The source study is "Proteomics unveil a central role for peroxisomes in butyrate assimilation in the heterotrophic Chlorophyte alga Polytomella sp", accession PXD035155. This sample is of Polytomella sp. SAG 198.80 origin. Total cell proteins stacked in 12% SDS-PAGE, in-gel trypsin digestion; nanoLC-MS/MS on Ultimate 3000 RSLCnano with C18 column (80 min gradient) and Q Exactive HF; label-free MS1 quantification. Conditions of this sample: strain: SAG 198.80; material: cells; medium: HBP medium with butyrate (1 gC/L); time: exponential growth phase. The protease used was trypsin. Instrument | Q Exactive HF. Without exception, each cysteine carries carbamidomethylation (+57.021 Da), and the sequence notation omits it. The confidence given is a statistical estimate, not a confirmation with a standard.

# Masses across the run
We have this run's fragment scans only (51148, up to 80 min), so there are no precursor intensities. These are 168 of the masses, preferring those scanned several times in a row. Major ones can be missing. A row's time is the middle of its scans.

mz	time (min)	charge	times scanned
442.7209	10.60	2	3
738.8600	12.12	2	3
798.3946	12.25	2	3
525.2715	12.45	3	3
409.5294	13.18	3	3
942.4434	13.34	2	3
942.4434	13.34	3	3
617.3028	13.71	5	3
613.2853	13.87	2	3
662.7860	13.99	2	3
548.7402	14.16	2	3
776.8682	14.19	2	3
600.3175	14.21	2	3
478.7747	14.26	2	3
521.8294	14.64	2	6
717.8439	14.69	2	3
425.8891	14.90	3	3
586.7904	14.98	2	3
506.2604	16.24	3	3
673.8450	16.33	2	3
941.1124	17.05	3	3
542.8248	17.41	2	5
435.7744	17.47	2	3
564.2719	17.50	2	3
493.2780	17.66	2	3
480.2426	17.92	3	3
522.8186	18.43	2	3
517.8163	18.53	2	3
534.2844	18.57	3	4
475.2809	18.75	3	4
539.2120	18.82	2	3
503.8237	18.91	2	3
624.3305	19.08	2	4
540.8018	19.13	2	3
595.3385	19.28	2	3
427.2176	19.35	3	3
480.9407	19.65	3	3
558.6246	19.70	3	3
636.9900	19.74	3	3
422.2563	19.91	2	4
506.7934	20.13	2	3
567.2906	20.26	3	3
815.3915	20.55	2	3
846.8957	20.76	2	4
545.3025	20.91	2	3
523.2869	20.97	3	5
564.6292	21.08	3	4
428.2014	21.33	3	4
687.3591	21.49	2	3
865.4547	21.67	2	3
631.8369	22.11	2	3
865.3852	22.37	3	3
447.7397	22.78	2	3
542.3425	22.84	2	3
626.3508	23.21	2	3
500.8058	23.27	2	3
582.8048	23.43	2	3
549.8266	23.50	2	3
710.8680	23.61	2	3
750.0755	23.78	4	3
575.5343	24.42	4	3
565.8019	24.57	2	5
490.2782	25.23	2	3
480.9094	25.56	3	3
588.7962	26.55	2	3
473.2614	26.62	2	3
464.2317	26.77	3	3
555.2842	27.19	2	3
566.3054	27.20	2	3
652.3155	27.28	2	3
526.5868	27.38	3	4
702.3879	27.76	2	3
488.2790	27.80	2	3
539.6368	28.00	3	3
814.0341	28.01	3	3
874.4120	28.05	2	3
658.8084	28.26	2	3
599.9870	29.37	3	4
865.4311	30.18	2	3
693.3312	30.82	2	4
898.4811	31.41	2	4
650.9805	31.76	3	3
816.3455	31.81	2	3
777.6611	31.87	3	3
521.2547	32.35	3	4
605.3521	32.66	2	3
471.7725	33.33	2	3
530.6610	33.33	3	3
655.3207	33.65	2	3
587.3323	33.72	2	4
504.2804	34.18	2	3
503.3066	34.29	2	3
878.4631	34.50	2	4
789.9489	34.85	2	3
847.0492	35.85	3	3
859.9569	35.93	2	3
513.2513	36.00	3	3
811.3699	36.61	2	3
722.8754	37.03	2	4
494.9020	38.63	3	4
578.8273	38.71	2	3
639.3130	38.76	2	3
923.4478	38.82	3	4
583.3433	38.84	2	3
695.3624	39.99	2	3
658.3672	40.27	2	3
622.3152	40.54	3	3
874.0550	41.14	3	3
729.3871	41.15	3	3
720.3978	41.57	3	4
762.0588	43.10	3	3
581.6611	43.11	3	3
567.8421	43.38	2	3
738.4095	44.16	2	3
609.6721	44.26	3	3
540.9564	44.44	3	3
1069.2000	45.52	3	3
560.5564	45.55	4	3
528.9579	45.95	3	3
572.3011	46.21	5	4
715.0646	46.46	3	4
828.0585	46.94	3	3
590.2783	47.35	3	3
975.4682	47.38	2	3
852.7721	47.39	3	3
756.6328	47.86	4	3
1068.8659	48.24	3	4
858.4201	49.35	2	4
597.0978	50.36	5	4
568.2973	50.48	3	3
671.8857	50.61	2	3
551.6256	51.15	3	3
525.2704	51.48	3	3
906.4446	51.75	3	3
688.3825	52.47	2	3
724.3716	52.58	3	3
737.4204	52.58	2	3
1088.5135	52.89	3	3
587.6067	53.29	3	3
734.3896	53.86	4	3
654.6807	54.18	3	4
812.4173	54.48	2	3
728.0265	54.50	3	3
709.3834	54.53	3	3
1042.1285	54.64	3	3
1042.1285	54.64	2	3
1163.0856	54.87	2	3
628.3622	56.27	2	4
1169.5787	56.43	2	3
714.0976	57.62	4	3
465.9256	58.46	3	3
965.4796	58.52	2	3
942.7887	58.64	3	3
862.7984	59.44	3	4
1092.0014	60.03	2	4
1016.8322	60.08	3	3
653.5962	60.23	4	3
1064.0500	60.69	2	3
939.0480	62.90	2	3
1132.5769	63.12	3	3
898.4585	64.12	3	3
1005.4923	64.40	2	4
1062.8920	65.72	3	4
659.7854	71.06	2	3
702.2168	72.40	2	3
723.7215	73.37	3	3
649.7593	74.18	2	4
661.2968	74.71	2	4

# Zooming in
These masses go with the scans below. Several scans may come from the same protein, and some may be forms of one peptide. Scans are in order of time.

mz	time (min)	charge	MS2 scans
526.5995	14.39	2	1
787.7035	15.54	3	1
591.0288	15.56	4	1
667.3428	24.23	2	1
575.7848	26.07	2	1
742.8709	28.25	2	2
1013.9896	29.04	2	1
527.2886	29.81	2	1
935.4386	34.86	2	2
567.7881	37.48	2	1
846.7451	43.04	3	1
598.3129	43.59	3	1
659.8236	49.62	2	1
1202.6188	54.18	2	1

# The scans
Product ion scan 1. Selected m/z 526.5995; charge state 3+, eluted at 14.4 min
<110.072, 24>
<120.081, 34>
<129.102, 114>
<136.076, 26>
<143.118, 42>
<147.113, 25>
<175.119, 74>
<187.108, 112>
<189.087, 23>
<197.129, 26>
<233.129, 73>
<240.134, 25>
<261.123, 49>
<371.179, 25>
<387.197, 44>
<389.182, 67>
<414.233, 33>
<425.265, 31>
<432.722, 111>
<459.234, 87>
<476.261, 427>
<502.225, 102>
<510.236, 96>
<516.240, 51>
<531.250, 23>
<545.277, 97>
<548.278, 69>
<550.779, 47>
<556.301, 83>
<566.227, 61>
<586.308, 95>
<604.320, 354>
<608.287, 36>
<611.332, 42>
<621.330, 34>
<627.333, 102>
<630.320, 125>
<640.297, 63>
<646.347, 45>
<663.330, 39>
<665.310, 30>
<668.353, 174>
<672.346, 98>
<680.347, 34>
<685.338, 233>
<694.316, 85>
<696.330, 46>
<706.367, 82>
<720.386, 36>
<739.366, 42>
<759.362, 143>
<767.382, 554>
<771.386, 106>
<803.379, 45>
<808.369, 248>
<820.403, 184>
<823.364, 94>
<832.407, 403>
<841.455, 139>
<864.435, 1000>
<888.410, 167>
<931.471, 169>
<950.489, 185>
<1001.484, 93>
Match: GLKDVLEEKDM[Oxidation]ER 90%
Source protein: Heat shock protein 90 (PPAR00522_LOCUS21961, A0A7S0YTP6, Polytomella parva)
Peak assignments:
y(1)	175.119
y(4)	566.227
y(5)	694.316
y(6)	823.364
y(10)++	640.297
b(4)	414.233
y(3)-CH4SO	387.197
y(4)-CH4SO	502.225
y(5)-CH4SO	630.320
y(6)-CH4SO	759.362
y(7)-CH4SO	888.410
y(8)-CH4SO	1001.484
a(2)	143.118

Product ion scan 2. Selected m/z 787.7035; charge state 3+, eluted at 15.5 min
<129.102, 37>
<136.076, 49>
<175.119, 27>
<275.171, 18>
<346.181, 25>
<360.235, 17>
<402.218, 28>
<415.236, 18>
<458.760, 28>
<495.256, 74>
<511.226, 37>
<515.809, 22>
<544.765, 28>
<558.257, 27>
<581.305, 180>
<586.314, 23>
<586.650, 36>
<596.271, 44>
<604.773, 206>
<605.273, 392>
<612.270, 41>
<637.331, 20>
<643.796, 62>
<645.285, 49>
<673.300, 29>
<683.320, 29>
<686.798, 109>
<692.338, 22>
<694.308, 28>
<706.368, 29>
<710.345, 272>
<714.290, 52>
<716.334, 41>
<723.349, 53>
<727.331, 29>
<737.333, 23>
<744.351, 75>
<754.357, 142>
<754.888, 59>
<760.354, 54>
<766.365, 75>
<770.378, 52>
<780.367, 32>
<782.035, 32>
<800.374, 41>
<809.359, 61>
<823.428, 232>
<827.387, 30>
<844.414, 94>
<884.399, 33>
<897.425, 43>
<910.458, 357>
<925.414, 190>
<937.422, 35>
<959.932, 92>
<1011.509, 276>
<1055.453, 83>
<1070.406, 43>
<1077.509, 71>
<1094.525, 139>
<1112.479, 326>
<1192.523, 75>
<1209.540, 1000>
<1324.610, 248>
Match: AGGEKDSVTKDDM[Oxidation]TSLEGYVSR 99%
Source protein: Heat shock protein 90 (PPAR00522_LOCUS21961, A0A7S0YTP6, Polytomella parva)
Peak assignments:
y(1)	175.119
y(5)	581.305
y(6)	710.345
y(7)	823.428
y(8)	910.458
y(9)	1011.509
y(17)++	959.932
b(6)	558.257
b(7)	645.285
b(8)	744.351
b(11)++	544.765
y(6)-H2O	692.338
y(14)-H2O++	800.374
b(8)-NH3	727.331
b(9)-H2O	827.387
prec-CH4SO+++	766.365
prec-NH3+++	782.035
imm. Y	136.076
Probably co-isolated: VTYPGEGNCVGYGAK, charge 2, m/z 786.36; its peaks: y(3) 275.171, y(5) 495.256, y(7) 754.357, y(9) 925.414

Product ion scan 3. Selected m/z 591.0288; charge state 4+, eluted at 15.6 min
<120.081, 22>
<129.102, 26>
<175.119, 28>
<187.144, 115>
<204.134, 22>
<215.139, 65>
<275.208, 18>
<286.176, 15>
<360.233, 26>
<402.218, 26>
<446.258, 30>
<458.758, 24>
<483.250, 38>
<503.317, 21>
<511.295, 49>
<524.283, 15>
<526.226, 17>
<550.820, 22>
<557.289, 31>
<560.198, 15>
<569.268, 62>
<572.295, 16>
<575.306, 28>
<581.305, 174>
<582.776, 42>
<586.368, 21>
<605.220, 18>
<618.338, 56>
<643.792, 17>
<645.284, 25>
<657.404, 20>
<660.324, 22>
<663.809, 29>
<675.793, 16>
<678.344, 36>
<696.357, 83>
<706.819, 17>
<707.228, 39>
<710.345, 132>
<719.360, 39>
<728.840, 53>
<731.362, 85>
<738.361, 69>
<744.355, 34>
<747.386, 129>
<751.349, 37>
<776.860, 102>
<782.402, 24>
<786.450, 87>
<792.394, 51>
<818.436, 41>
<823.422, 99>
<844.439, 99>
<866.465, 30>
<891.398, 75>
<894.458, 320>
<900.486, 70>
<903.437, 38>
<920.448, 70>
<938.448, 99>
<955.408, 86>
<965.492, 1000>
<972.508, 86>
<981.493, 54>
The same neutral mass as scan 2, in a different charge state and at about the same time. Shared peaks include scan 2's b(7), b(8), y(1), y(5), y(6) and y(7).
Match: AGGEKDSVTKDDM[Oxidation]TSLEGYVSR 90%
Source protein: Heat shock protein 90 (PPAR00522_LOCUS21961, A0A7S0YTP6, Polytomella parva)
Peak assignments:
y(1)	175.119
y(4)	524.283
y(5)	581.305
y(6)	710.345
y(7)	823.422
b(7)	645.284
b(8)	744.355
b(13)++	675.793

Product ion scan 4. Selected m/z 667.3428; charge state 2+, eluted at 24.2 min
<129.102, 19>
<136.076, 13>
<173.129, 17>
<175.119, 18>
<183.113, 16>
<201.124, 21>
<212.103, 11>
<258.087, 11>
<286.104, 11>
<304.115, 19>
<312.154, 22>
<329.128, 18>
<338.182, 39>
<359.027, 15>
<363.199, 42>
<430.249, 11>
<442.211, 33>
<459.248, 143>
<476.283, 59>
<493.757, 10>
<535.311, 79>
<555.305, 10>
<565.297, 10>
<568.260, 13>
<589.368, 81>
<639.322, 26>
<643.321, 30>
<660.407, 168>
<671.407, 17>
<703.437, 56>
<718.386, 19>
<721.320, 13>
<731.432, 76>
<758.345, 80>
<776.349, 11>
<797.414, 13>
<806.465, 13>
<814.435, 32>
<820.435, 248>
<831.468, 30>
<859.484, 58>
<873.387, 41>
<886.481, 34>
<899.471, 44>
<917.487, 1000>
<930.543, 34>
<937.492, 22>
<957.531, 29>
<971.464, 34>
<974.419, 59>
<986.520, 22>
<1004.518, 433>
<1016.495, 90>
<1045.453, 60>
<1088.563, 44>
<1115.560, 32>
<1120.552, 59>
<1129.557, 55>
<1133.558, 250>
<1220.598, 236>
Match: LSESPCALITSR 99%
Source protein: Heat shock protein 90 (PPAR00522_LOCUS21961, A0A7S0YTP6, Polytomella parva)
Peak assignments:
y(1)	175.119
y(3)	363.199
y(4)	476.283
y(5)	589.368
y(6)	660.407
y(7)	820.435
y(8)	917.487
y(8)++	459.248
y(9)	1004.518
y(10)	1133.558
y(11)	1220.598
b(2)	201.124
y(8)-H2O	899.471
y(9)-H2O++	493.757
y(10)-H2O	1115.560
b(2)-H2O	183.113
b(3)-H2O	312.154
a(2)	173.129
int(SES-H2O)	286.104
int(SES)	304.115
int(PCA)	329.128
int(PCAL)	442.211

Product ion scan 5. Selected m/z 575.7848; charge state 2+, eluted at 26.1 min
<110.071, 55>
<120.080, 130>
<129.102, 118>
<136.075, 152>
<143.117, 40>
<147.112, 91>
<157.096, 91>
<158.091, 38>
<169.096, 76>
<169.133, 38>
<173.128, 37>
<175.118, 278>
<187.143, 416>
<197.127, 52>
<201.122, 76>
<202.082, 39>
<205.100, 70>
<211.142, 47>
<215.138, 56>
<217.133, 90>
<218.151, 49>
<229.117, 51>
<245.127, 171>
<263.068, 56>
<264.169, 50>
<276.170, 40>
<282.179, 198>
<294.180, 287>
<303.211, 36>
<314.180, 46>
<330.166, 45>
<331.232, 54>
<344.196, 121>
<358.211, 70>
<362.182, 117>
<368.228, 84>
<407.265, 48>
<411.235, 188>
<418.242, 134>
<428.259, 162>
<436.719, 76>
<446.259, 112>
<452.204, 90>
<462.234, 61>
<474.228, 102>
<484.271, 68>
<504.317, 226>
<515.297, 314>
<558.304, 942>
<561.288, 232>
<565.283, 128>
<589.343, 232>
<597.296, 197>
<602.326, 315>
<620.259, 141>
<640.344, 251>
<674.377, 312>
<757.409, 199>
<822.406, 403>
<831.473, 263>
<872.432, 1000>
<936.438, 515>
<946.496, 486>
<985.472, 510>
Match: TLDM[Oxidation]LDDLAK 99%
Source protein: Heat shock protein 90 (PPAR00522_LOCUS21961, A0A7S0YTP6, Polytomella parva)
Peak assignments:
y(1)	147.112
y(2)	218.151
y(3)	331.232
y(4)	446.259
y(5)	561.288
y(6)	674.377
y(8)	936.438
b(2)	215.138
b(3)	330.166
y(1)-H2O	129.102
y(2)-NH3	201.122
y(7)-CH4SO	757.409
y(8)-CH4SO	872.432
b(2)-H2O	197.127
a(2)	187.143

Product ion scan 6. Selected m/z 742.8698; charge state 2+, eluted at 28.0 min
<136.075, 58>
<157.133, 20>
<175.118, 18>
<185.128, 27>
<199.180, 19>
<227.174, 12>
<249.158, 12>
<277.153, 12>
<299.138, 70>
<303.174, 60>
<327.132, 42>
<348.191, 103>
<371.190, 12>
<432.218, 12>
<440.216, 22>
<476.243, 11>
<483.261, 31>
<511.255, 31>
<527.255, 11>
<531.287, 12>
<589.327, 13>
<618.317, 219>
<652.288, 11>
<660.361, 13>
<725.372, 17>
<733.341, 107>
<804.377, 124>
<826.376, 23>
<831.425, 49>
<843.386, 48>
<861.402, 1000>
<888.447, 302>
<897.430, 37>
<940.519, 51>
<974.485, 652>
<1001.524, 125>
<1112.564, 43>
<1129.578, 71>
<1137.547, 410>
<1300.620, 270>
Match: AIYYLGADSVEGAR 99%
Source protein: Heat shock protein 90 (PPAR00522_LOCUS21961, A0A7S0YTP6, Polytomella parva)
Peak assignments:
y(1)	175.118
y(3)	303.174
y(4)	432.218
y(5)	531.287
y(6)	618.317
y(7)	733.341
y(8)	804.377
y(9)	861.402
y(10)	974.485
y(11)	1137.547
y(12)	1300.620
b(2)	185.128
b(3)	348.191
b(4)	511.255
y(9)-H2O	843.386
a(2)	157.133
a(4)	483.261
int(IY-CO)	249.158
int(IY)	277.153
int(YY-CO)	299.138
int(YY)	327.132
int(IYY)	440.216
imm. Y	136.075

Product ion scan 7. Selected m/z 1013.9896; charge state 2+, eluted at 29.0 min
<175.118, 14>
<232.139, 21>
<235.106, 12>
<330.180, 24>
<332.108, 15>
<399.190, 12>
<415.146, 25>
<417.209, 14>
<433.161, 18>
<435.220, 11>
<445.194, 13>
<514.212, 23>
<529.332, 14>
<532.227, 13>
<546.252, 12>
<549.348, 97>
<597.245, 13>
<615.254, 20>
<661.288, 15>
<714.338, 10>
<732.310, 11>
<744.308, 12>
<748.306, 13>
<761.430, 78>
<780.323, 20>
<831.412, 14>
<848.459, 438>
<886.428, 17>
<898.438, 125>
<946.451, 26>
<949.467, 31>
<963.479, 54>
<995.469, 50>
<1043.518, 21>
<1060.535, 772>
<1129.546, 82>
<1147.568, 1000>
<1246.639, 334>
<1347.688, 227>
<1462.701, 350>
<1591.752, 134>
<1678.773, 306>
Match: FSISEDTVSPDSPDFVKR isolated at M+1 99%
Source protein: Heat shock protein 90 (PPAR00522_LOCUS21961, A0A7S0YTP6, Polytomella parva)
Peak assignments:
y(1)	175.118
y(4)	549.348
y(6)	761.430
y(7)	848.459
y(8)	963.479
y(9)	1060.535
y(10)	1147.568
y(11)	1246.639
y(12)	1347.688
y(13)	1462.701
y(14)	1591.752
y(15)	1678.773
b(2)	235.106
b(4)	435.220
y(8)-NH3	946.451
y(9)-NH3	1043.518
y(10)-H2O	1129.546
b(3)-H2O	330.180
b(4)-H2O	417.209
b(5)-H2O	546.252
b(6)-H2O	661.288
int(SED)	332.108
int(DSPD)	415.146

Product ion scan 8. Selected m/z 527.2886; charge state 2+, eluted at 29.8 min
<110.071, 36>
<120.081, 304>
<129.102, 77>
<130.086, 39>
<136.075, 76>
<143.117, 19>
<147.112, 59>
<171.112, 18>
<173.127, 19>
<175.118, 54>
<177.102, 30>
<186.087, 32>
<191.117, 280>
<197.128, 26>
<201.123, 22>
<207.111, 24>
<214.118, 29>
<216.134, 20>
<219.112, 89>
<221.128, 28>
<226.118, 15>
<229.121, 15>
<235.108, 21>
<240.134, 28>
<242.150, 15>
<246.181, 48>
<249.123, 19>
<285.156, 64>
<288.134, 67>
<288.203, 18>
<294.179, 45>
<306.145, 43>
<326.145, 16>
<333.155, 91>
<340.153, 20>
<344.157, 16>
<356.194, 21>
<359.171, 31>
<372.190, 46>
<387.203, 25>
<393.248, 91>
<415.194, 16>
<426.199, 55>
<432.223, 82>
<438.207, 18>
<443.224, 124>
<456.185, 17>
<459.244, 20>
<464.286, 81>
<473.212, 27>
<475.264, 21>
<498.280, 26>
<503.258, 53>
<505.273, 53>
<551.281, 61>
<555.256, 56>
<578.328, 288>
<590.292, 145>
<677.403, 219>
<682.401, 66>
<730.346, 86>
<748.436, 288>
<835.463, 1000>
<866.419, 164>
Match: AFSAVNAFVK 99%
Source protein: Heat shock protein 90 (PPAR00522_LOCUS21961, A0A7S0YTP6, Polytomella parva)
Peak assignments:
y(1)	147.112
y(2)	246.181
y(3)	393.248
y(4)	464.286
y(5)	578.328
y(6)	677.403
y(7)	748.436
y(8)	835.463
b(2)	219.112
b(3)	306.145
b(6)	590.292
y(1)-H2O	129.102
y(1)-NH3	130.086
b(3)-H2O	288.134
b(4)-H2O	359.171
a(2)	191.117
int(AV-CO)	143.117
int(AV)	171.112
int(NA)	186.087
int(FS-CO)	207.111
int(VN)	214.118
int(FS)	235.108
int(AVN)	285.156
int(NAF)	333.155
int(AVNA)	356.194
int(SAVN)	372.190
int(VNAF)	432.223
imm. F	120.081

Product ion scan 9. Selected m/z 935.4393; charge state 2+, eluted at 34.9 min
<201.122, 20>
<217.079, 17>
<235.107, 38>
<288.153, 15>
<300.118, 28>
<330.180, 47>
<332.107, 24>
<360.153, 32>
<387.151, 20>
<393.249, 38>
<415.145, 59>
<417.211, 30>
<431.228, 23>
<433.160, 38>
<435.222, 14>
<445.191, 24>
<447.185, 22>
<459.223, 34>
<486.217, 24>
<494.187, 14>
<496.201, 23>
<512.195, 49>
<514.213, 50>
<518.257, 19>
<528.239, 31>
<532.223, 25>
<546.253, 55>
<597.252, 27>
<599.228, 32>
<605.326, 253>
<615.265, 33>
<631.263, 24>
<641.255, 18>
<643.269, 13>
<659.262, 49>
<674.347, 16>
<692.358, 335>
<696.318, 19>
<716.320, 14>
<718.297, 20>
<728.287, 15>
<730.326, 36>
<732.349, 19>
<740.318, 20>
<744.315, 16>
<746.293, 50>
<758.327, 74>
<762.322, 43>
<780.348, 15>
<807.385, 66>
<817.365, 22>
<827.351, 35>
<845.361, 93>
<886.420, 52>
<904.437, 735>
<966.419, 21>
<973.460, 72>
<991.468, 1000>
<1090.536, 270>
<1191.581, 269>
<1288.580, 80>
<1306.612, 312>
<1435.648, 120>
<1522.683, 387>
Match: FSISEDTVSPDSPDFVK 99%
Source protein: Heat shock protein 90 (PPAR00522_LOCUS21961, A0A7S0YTP6, Polytomella parva)
Peak assignments:
y(3)	393.249
y(5)	605.326
y(6)	692.358
y(7)	807.385
y(8)	904.437
y(9)	991.468
y(10)	1090.536
y(11)	1191.581
y(12)	1306.612
y(13)	1435.648
y(14)	1522.683
b(2)	235.107
b(4)	435.222
y(6)-H2O	674.347
y(8)-H2O	886.420
y(9)-H2O	973.460
b(3)-H2O	330.180
b(4)-H2O	417.211
b(5)-H2O	546.253
b(7)-H2O	762.322
int(SI)	201.122
int(SIS)	288.153
int(SPD)	300.118
int(SED)	332.107
int(PDF)	360.153
int(SPDS)	387.151
int(DSPD)	415.145
int(ISED)	445.191
int(SPDF)	447.185
int(PDFV)	459.223
int(PDSPD)	512.195
int(PDSPDF)	659.262

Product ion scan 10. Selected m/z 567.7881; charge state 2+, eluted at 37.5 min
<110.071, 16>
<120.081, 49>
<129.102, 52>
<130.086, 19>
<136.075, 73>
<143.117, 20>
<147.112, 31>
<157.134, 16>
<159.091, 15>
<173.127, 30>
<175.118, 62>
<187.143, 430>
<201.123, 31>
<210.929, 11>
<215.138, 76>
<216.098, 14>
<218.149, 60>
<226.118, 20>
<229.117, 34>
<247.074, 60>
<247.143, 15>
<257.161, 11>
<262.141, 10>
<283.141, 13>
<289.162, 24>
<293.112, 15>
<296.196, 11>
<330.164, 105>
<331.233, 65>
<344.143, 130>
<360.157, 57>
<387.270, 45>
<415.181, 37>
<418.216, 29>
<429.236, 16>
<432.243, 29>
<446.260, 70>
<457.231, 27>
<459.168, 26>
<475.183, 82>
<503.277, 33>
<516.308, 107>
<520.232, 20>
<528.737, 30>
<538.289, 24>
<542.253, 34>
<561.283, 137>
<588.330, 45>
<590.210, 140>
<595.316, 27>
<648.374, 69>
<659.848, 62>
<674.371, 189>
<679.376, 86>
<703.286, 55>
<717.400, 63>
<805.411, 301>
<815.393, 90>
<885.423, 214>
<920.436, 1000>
Relative to scan 5, the neutral mass is about 15.99 Da lighter. Recurring here: scan 5's b(2), b(3), y(1), y(2), y(3), y(4), y(5) and y(6). Shifted by that mass: that scan's y(8) to 920.436.
Match: TLDMLDDLAK 99%
Source protein: Heat shock protein 90 (PPAR00522_LOCUS21961, A0A7S0YTP6, Polytomella parva)
Peak assignments:
y(1)	147.112
y(2)	218.149
y(3)	331.233
y(4)	446.260
y(5)	561.283
y(6)	674.371
y(7)	805.411
y(8)	920.436
b(2)	215.138
b(3)	330.164
y(1)-H2O	129.102
y(1)-NH3	130.086
y(2)-NH3	201.123
y(4)-NH3	429.236
a(2)	187.143
int(LD)	229.117
int(DM)	247.074
int(LDD)	344.143
int(LDM)	360.157
int(DDLA)	415.181
int(LDDL)	457.231
int(DMLD)	475.183

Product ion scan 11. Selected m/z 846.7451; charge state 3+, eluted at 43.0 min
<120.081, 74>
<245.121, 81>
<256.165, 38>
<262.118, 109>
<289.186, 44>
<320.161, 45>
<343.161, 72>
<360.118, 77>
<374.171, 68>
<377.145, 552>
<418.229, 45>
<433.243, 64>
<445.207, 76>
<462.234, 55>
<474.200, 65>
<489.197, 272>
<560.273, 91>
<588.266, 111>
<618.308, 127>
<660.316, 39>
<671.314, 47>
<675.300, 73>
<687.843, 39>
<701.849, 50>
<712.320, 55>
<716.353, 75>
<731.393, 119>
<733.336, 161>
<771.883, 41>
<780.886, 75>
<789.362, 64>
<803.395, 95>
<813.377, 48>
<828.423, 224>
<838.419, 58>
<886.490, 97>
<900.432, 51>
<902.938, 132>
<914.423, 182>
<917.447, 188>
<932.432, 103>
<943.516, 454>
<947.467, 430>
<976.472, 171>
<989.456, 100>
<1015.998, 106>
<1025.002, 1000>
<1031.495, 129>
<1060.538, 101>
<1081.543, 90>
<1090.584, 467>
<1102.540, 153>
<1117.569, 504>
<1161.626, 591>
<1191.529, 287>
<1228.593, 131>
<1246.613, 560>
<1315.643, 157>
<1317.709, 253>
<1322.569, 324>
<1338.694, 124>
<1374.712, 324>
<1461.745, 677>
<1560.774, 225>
Match: FNDLPFEDVSKEGITLDEAEAAK 99%
Source protein: Heat shock protein 90 (PPAR00522_LOCUS21961, A0A7S0YTP6, Polytomella parva)
Peak assignments:
y(3)	289.186
y(4)	418.229
y(6)	618.308
y(7)	733.336
y(9)	947.467
y(11)	1117.569
y(12)	1246.613
y(13)	1374.712
y(14)	1461.745
y(16)++	838.419
y(17)++	902.938
y(18)++	976.472
y(19)++	1025.002
y(20)++	1081.543
b(2)	262.118
b(3)	377.145
y(12)-H2O	1228.593
y(19)-H2O++	1015.998
b(3)-NH3	360.118
int(NDL)	343.161
int(PFE)	374.171
int(PFED)	489.197
int(PFEDV)	588.266
int(PFEDVS)	675.300
imm. F	120.081

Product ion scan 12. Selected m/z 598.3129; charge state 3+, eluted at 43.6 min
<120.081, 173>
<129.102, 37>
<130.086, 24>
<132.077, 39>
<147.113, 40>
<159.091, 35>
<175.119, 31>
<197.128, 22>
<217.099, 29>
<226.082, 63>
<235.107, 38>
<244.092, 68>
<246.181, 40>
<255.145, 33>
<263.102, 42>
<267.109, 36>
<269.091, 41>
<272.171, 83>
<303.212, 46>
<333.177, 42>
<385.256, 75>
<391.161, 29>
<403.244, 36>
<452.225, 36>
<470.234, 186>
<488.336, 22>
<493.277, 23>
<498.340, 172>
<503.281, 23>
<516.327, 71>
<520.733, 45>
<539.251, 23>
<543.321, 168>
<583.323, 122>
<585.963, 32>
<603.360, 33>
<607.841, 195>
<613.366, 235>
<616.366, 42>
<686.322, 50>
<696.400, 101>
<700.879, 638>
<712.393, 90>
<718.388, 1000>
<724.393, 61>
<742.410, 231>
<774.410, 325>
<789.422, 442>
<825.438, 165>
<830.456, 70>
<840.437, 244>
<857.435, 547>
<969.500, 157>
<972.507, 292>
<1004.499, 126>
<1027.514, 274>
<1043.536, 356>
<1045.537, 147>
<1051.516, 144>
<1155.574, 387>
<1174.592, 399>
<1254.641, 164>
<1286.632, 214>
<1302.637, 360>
Match: RVFISDAFDEDLLPR 99%
Source protein: Heat shock protein 90 (PPAR00522_LOCUS21961, A0A7S0YTP6, Polytomella parva)
Peak assignments:
y(1)	175.119
y(2)	272.171
y(3)	385.256
y(4)	498.340
y(5)	613.366
y(6)	742.410
y(7)	857.435
y(8)	1004.499
b(3)	403.244
b(4)	516.327
b(5)	603.360
b(6)	718.388
b(7)	789.422
b(9)	1051.516
y(2)-NH3	255.145
y(6)-H2O	724.393
b(2)-NH3++	120.081
a(4)	488.336

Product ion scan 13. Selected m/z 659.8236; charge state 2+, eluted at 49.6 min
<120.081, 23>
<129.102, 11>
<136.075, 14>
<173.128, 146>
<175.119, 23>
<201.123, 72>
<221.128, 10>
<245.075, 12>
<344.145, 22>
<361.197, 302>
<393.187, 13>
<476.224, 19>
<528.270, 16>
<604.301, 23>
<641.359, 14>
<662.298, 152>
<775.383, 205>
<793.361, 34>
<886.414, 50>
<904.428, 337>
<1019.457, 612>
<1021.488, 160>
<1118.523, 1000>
Match: TVVDEIWDWR 99%
Source protein: Heat shock protein 90 (PPAR00522_LOCUS21961, A0A7S0YTP6, Polytomella parva)
Peak assignments:
y(1)	175.119
y(2)	361.197
y(3)	476.224
y(4)	662.298
y(5)	775.383
y(6)	904.428
y(7)	1019.457
y(8)	1118.523
b(2)	201.123
y(6)-H2O	886.414
a(2)	173.128
int(DE)	245.075
int(VDE)	344.145

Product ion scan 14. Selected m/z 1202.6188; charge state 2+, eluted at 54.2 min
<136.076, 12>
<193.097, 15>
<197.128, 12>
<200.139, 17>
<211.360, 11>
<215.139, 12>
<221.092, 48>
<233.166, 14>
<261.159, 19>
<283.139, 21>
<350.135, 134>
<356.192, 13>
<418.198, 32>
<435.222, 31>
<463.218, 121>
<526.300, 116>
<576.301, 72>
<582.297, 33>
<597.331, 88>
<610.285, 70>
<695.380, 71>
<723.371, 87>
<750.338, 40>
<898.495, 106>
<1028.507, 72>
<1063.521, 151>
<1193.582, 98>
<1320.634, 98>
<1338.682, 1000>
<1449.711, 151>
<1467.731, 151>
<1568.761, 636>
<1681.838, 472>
Match: GYEILFLTEPVDESTIAHLEK 99%
Source protein: Heat shock protein 90 (PPAR00522_LOCUS21961, A0A7S0YTP6, Polytomella parva)
Peak assignments:
y(4)	526.300
y(5)	597.331
y(8)	898.495
y(12)	1338.682
y(13)	1467.731
y(14)	1568.761
y(15)	1681.838
b(2)	221.092
b(3)	350.135
b(4)	463.218
b(5)	576.301
b(6)	723.371
y(13)-H2O	1449.711
a(2)	193.097
a(4)	435.222
int(PV)	197.128
int(LT)	215.139
int(LF-CO)	233.166
int(LF)	261.159
imm. Y	136.076

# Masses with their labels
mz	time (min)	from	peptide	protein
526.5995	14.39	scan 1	GLKDVLEEKDM[Oxidation]ER	Heat shock protein 90 (A0A7S0YTP6)
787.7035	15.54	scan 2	AGGEKDSVTKDDM[Oxidation]TSLEGYVSR	Heat shock protein 90 (A0A7S0YTP6)
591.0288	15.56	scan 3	AGGEKDSVTKDDM[Oxidation]TSLEGYVSR	Heat shock protein 90 (A0A7S0YTP6)
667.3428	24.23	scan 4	LSESPCALITSR	Heat shock protein 90 (A0A7S0YTP6)
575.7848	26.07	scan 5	TLDM[Oxidation]LDDLAK	Heat shock protein 90 (A0A7S0YTP6)
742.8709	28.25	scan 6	AIYYLGADSVEGAR	Heat shock protein 90 (A0A7S0YTP6)
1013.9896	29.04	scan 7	FSISEDTVSPDSPDFVKR isolated at M+1	Heat shock protein 90 (A0A7S0YTP6)
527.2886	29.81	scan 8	AFSAVNAFVK	Heat shock protein 90 (A0A7S0YTP6)
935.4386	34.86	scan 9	FSISEDTVSPDSPDFVK	Heat shock protein 90 (A0A7S0YTP6)
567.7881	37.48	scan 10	TLDMLDDLAK	Heat shock protein 90 (A0A7S0YTP6)
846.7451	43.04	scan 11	FNDLPFEDVSKEGITLDEAEAAK	Heat shock protein 90 (A0A7S0YTP6)
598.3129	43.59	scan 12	RVFISDAFDEDLLPR	Heat shock protein 90 (A0A7S0YTP6)
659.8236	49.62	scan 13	TVVDEIWDWR	Heat shock protein 90 (A0A7S0YTP6)
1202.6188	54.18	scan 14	GYEILFLTEPVDESTIAHLEK	Heat shock protein 90 (A0A7S0YTP6)

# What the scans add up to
- Scans 1, 2, 3, 4, 5, 6, 7, 8, 9, 10, 11, 12, 13 and 14: 12 peptides of Heat shock protein 90 (PPAR00522_LOCUS21961, A0A7S0YTP6, Polytomella parva). These scans cover residues 70-87, 168-177, 255-269, 309-318, 371-392, 399-412, 424-467, 474-483, 499-510 and 551-563 of its 613 residues.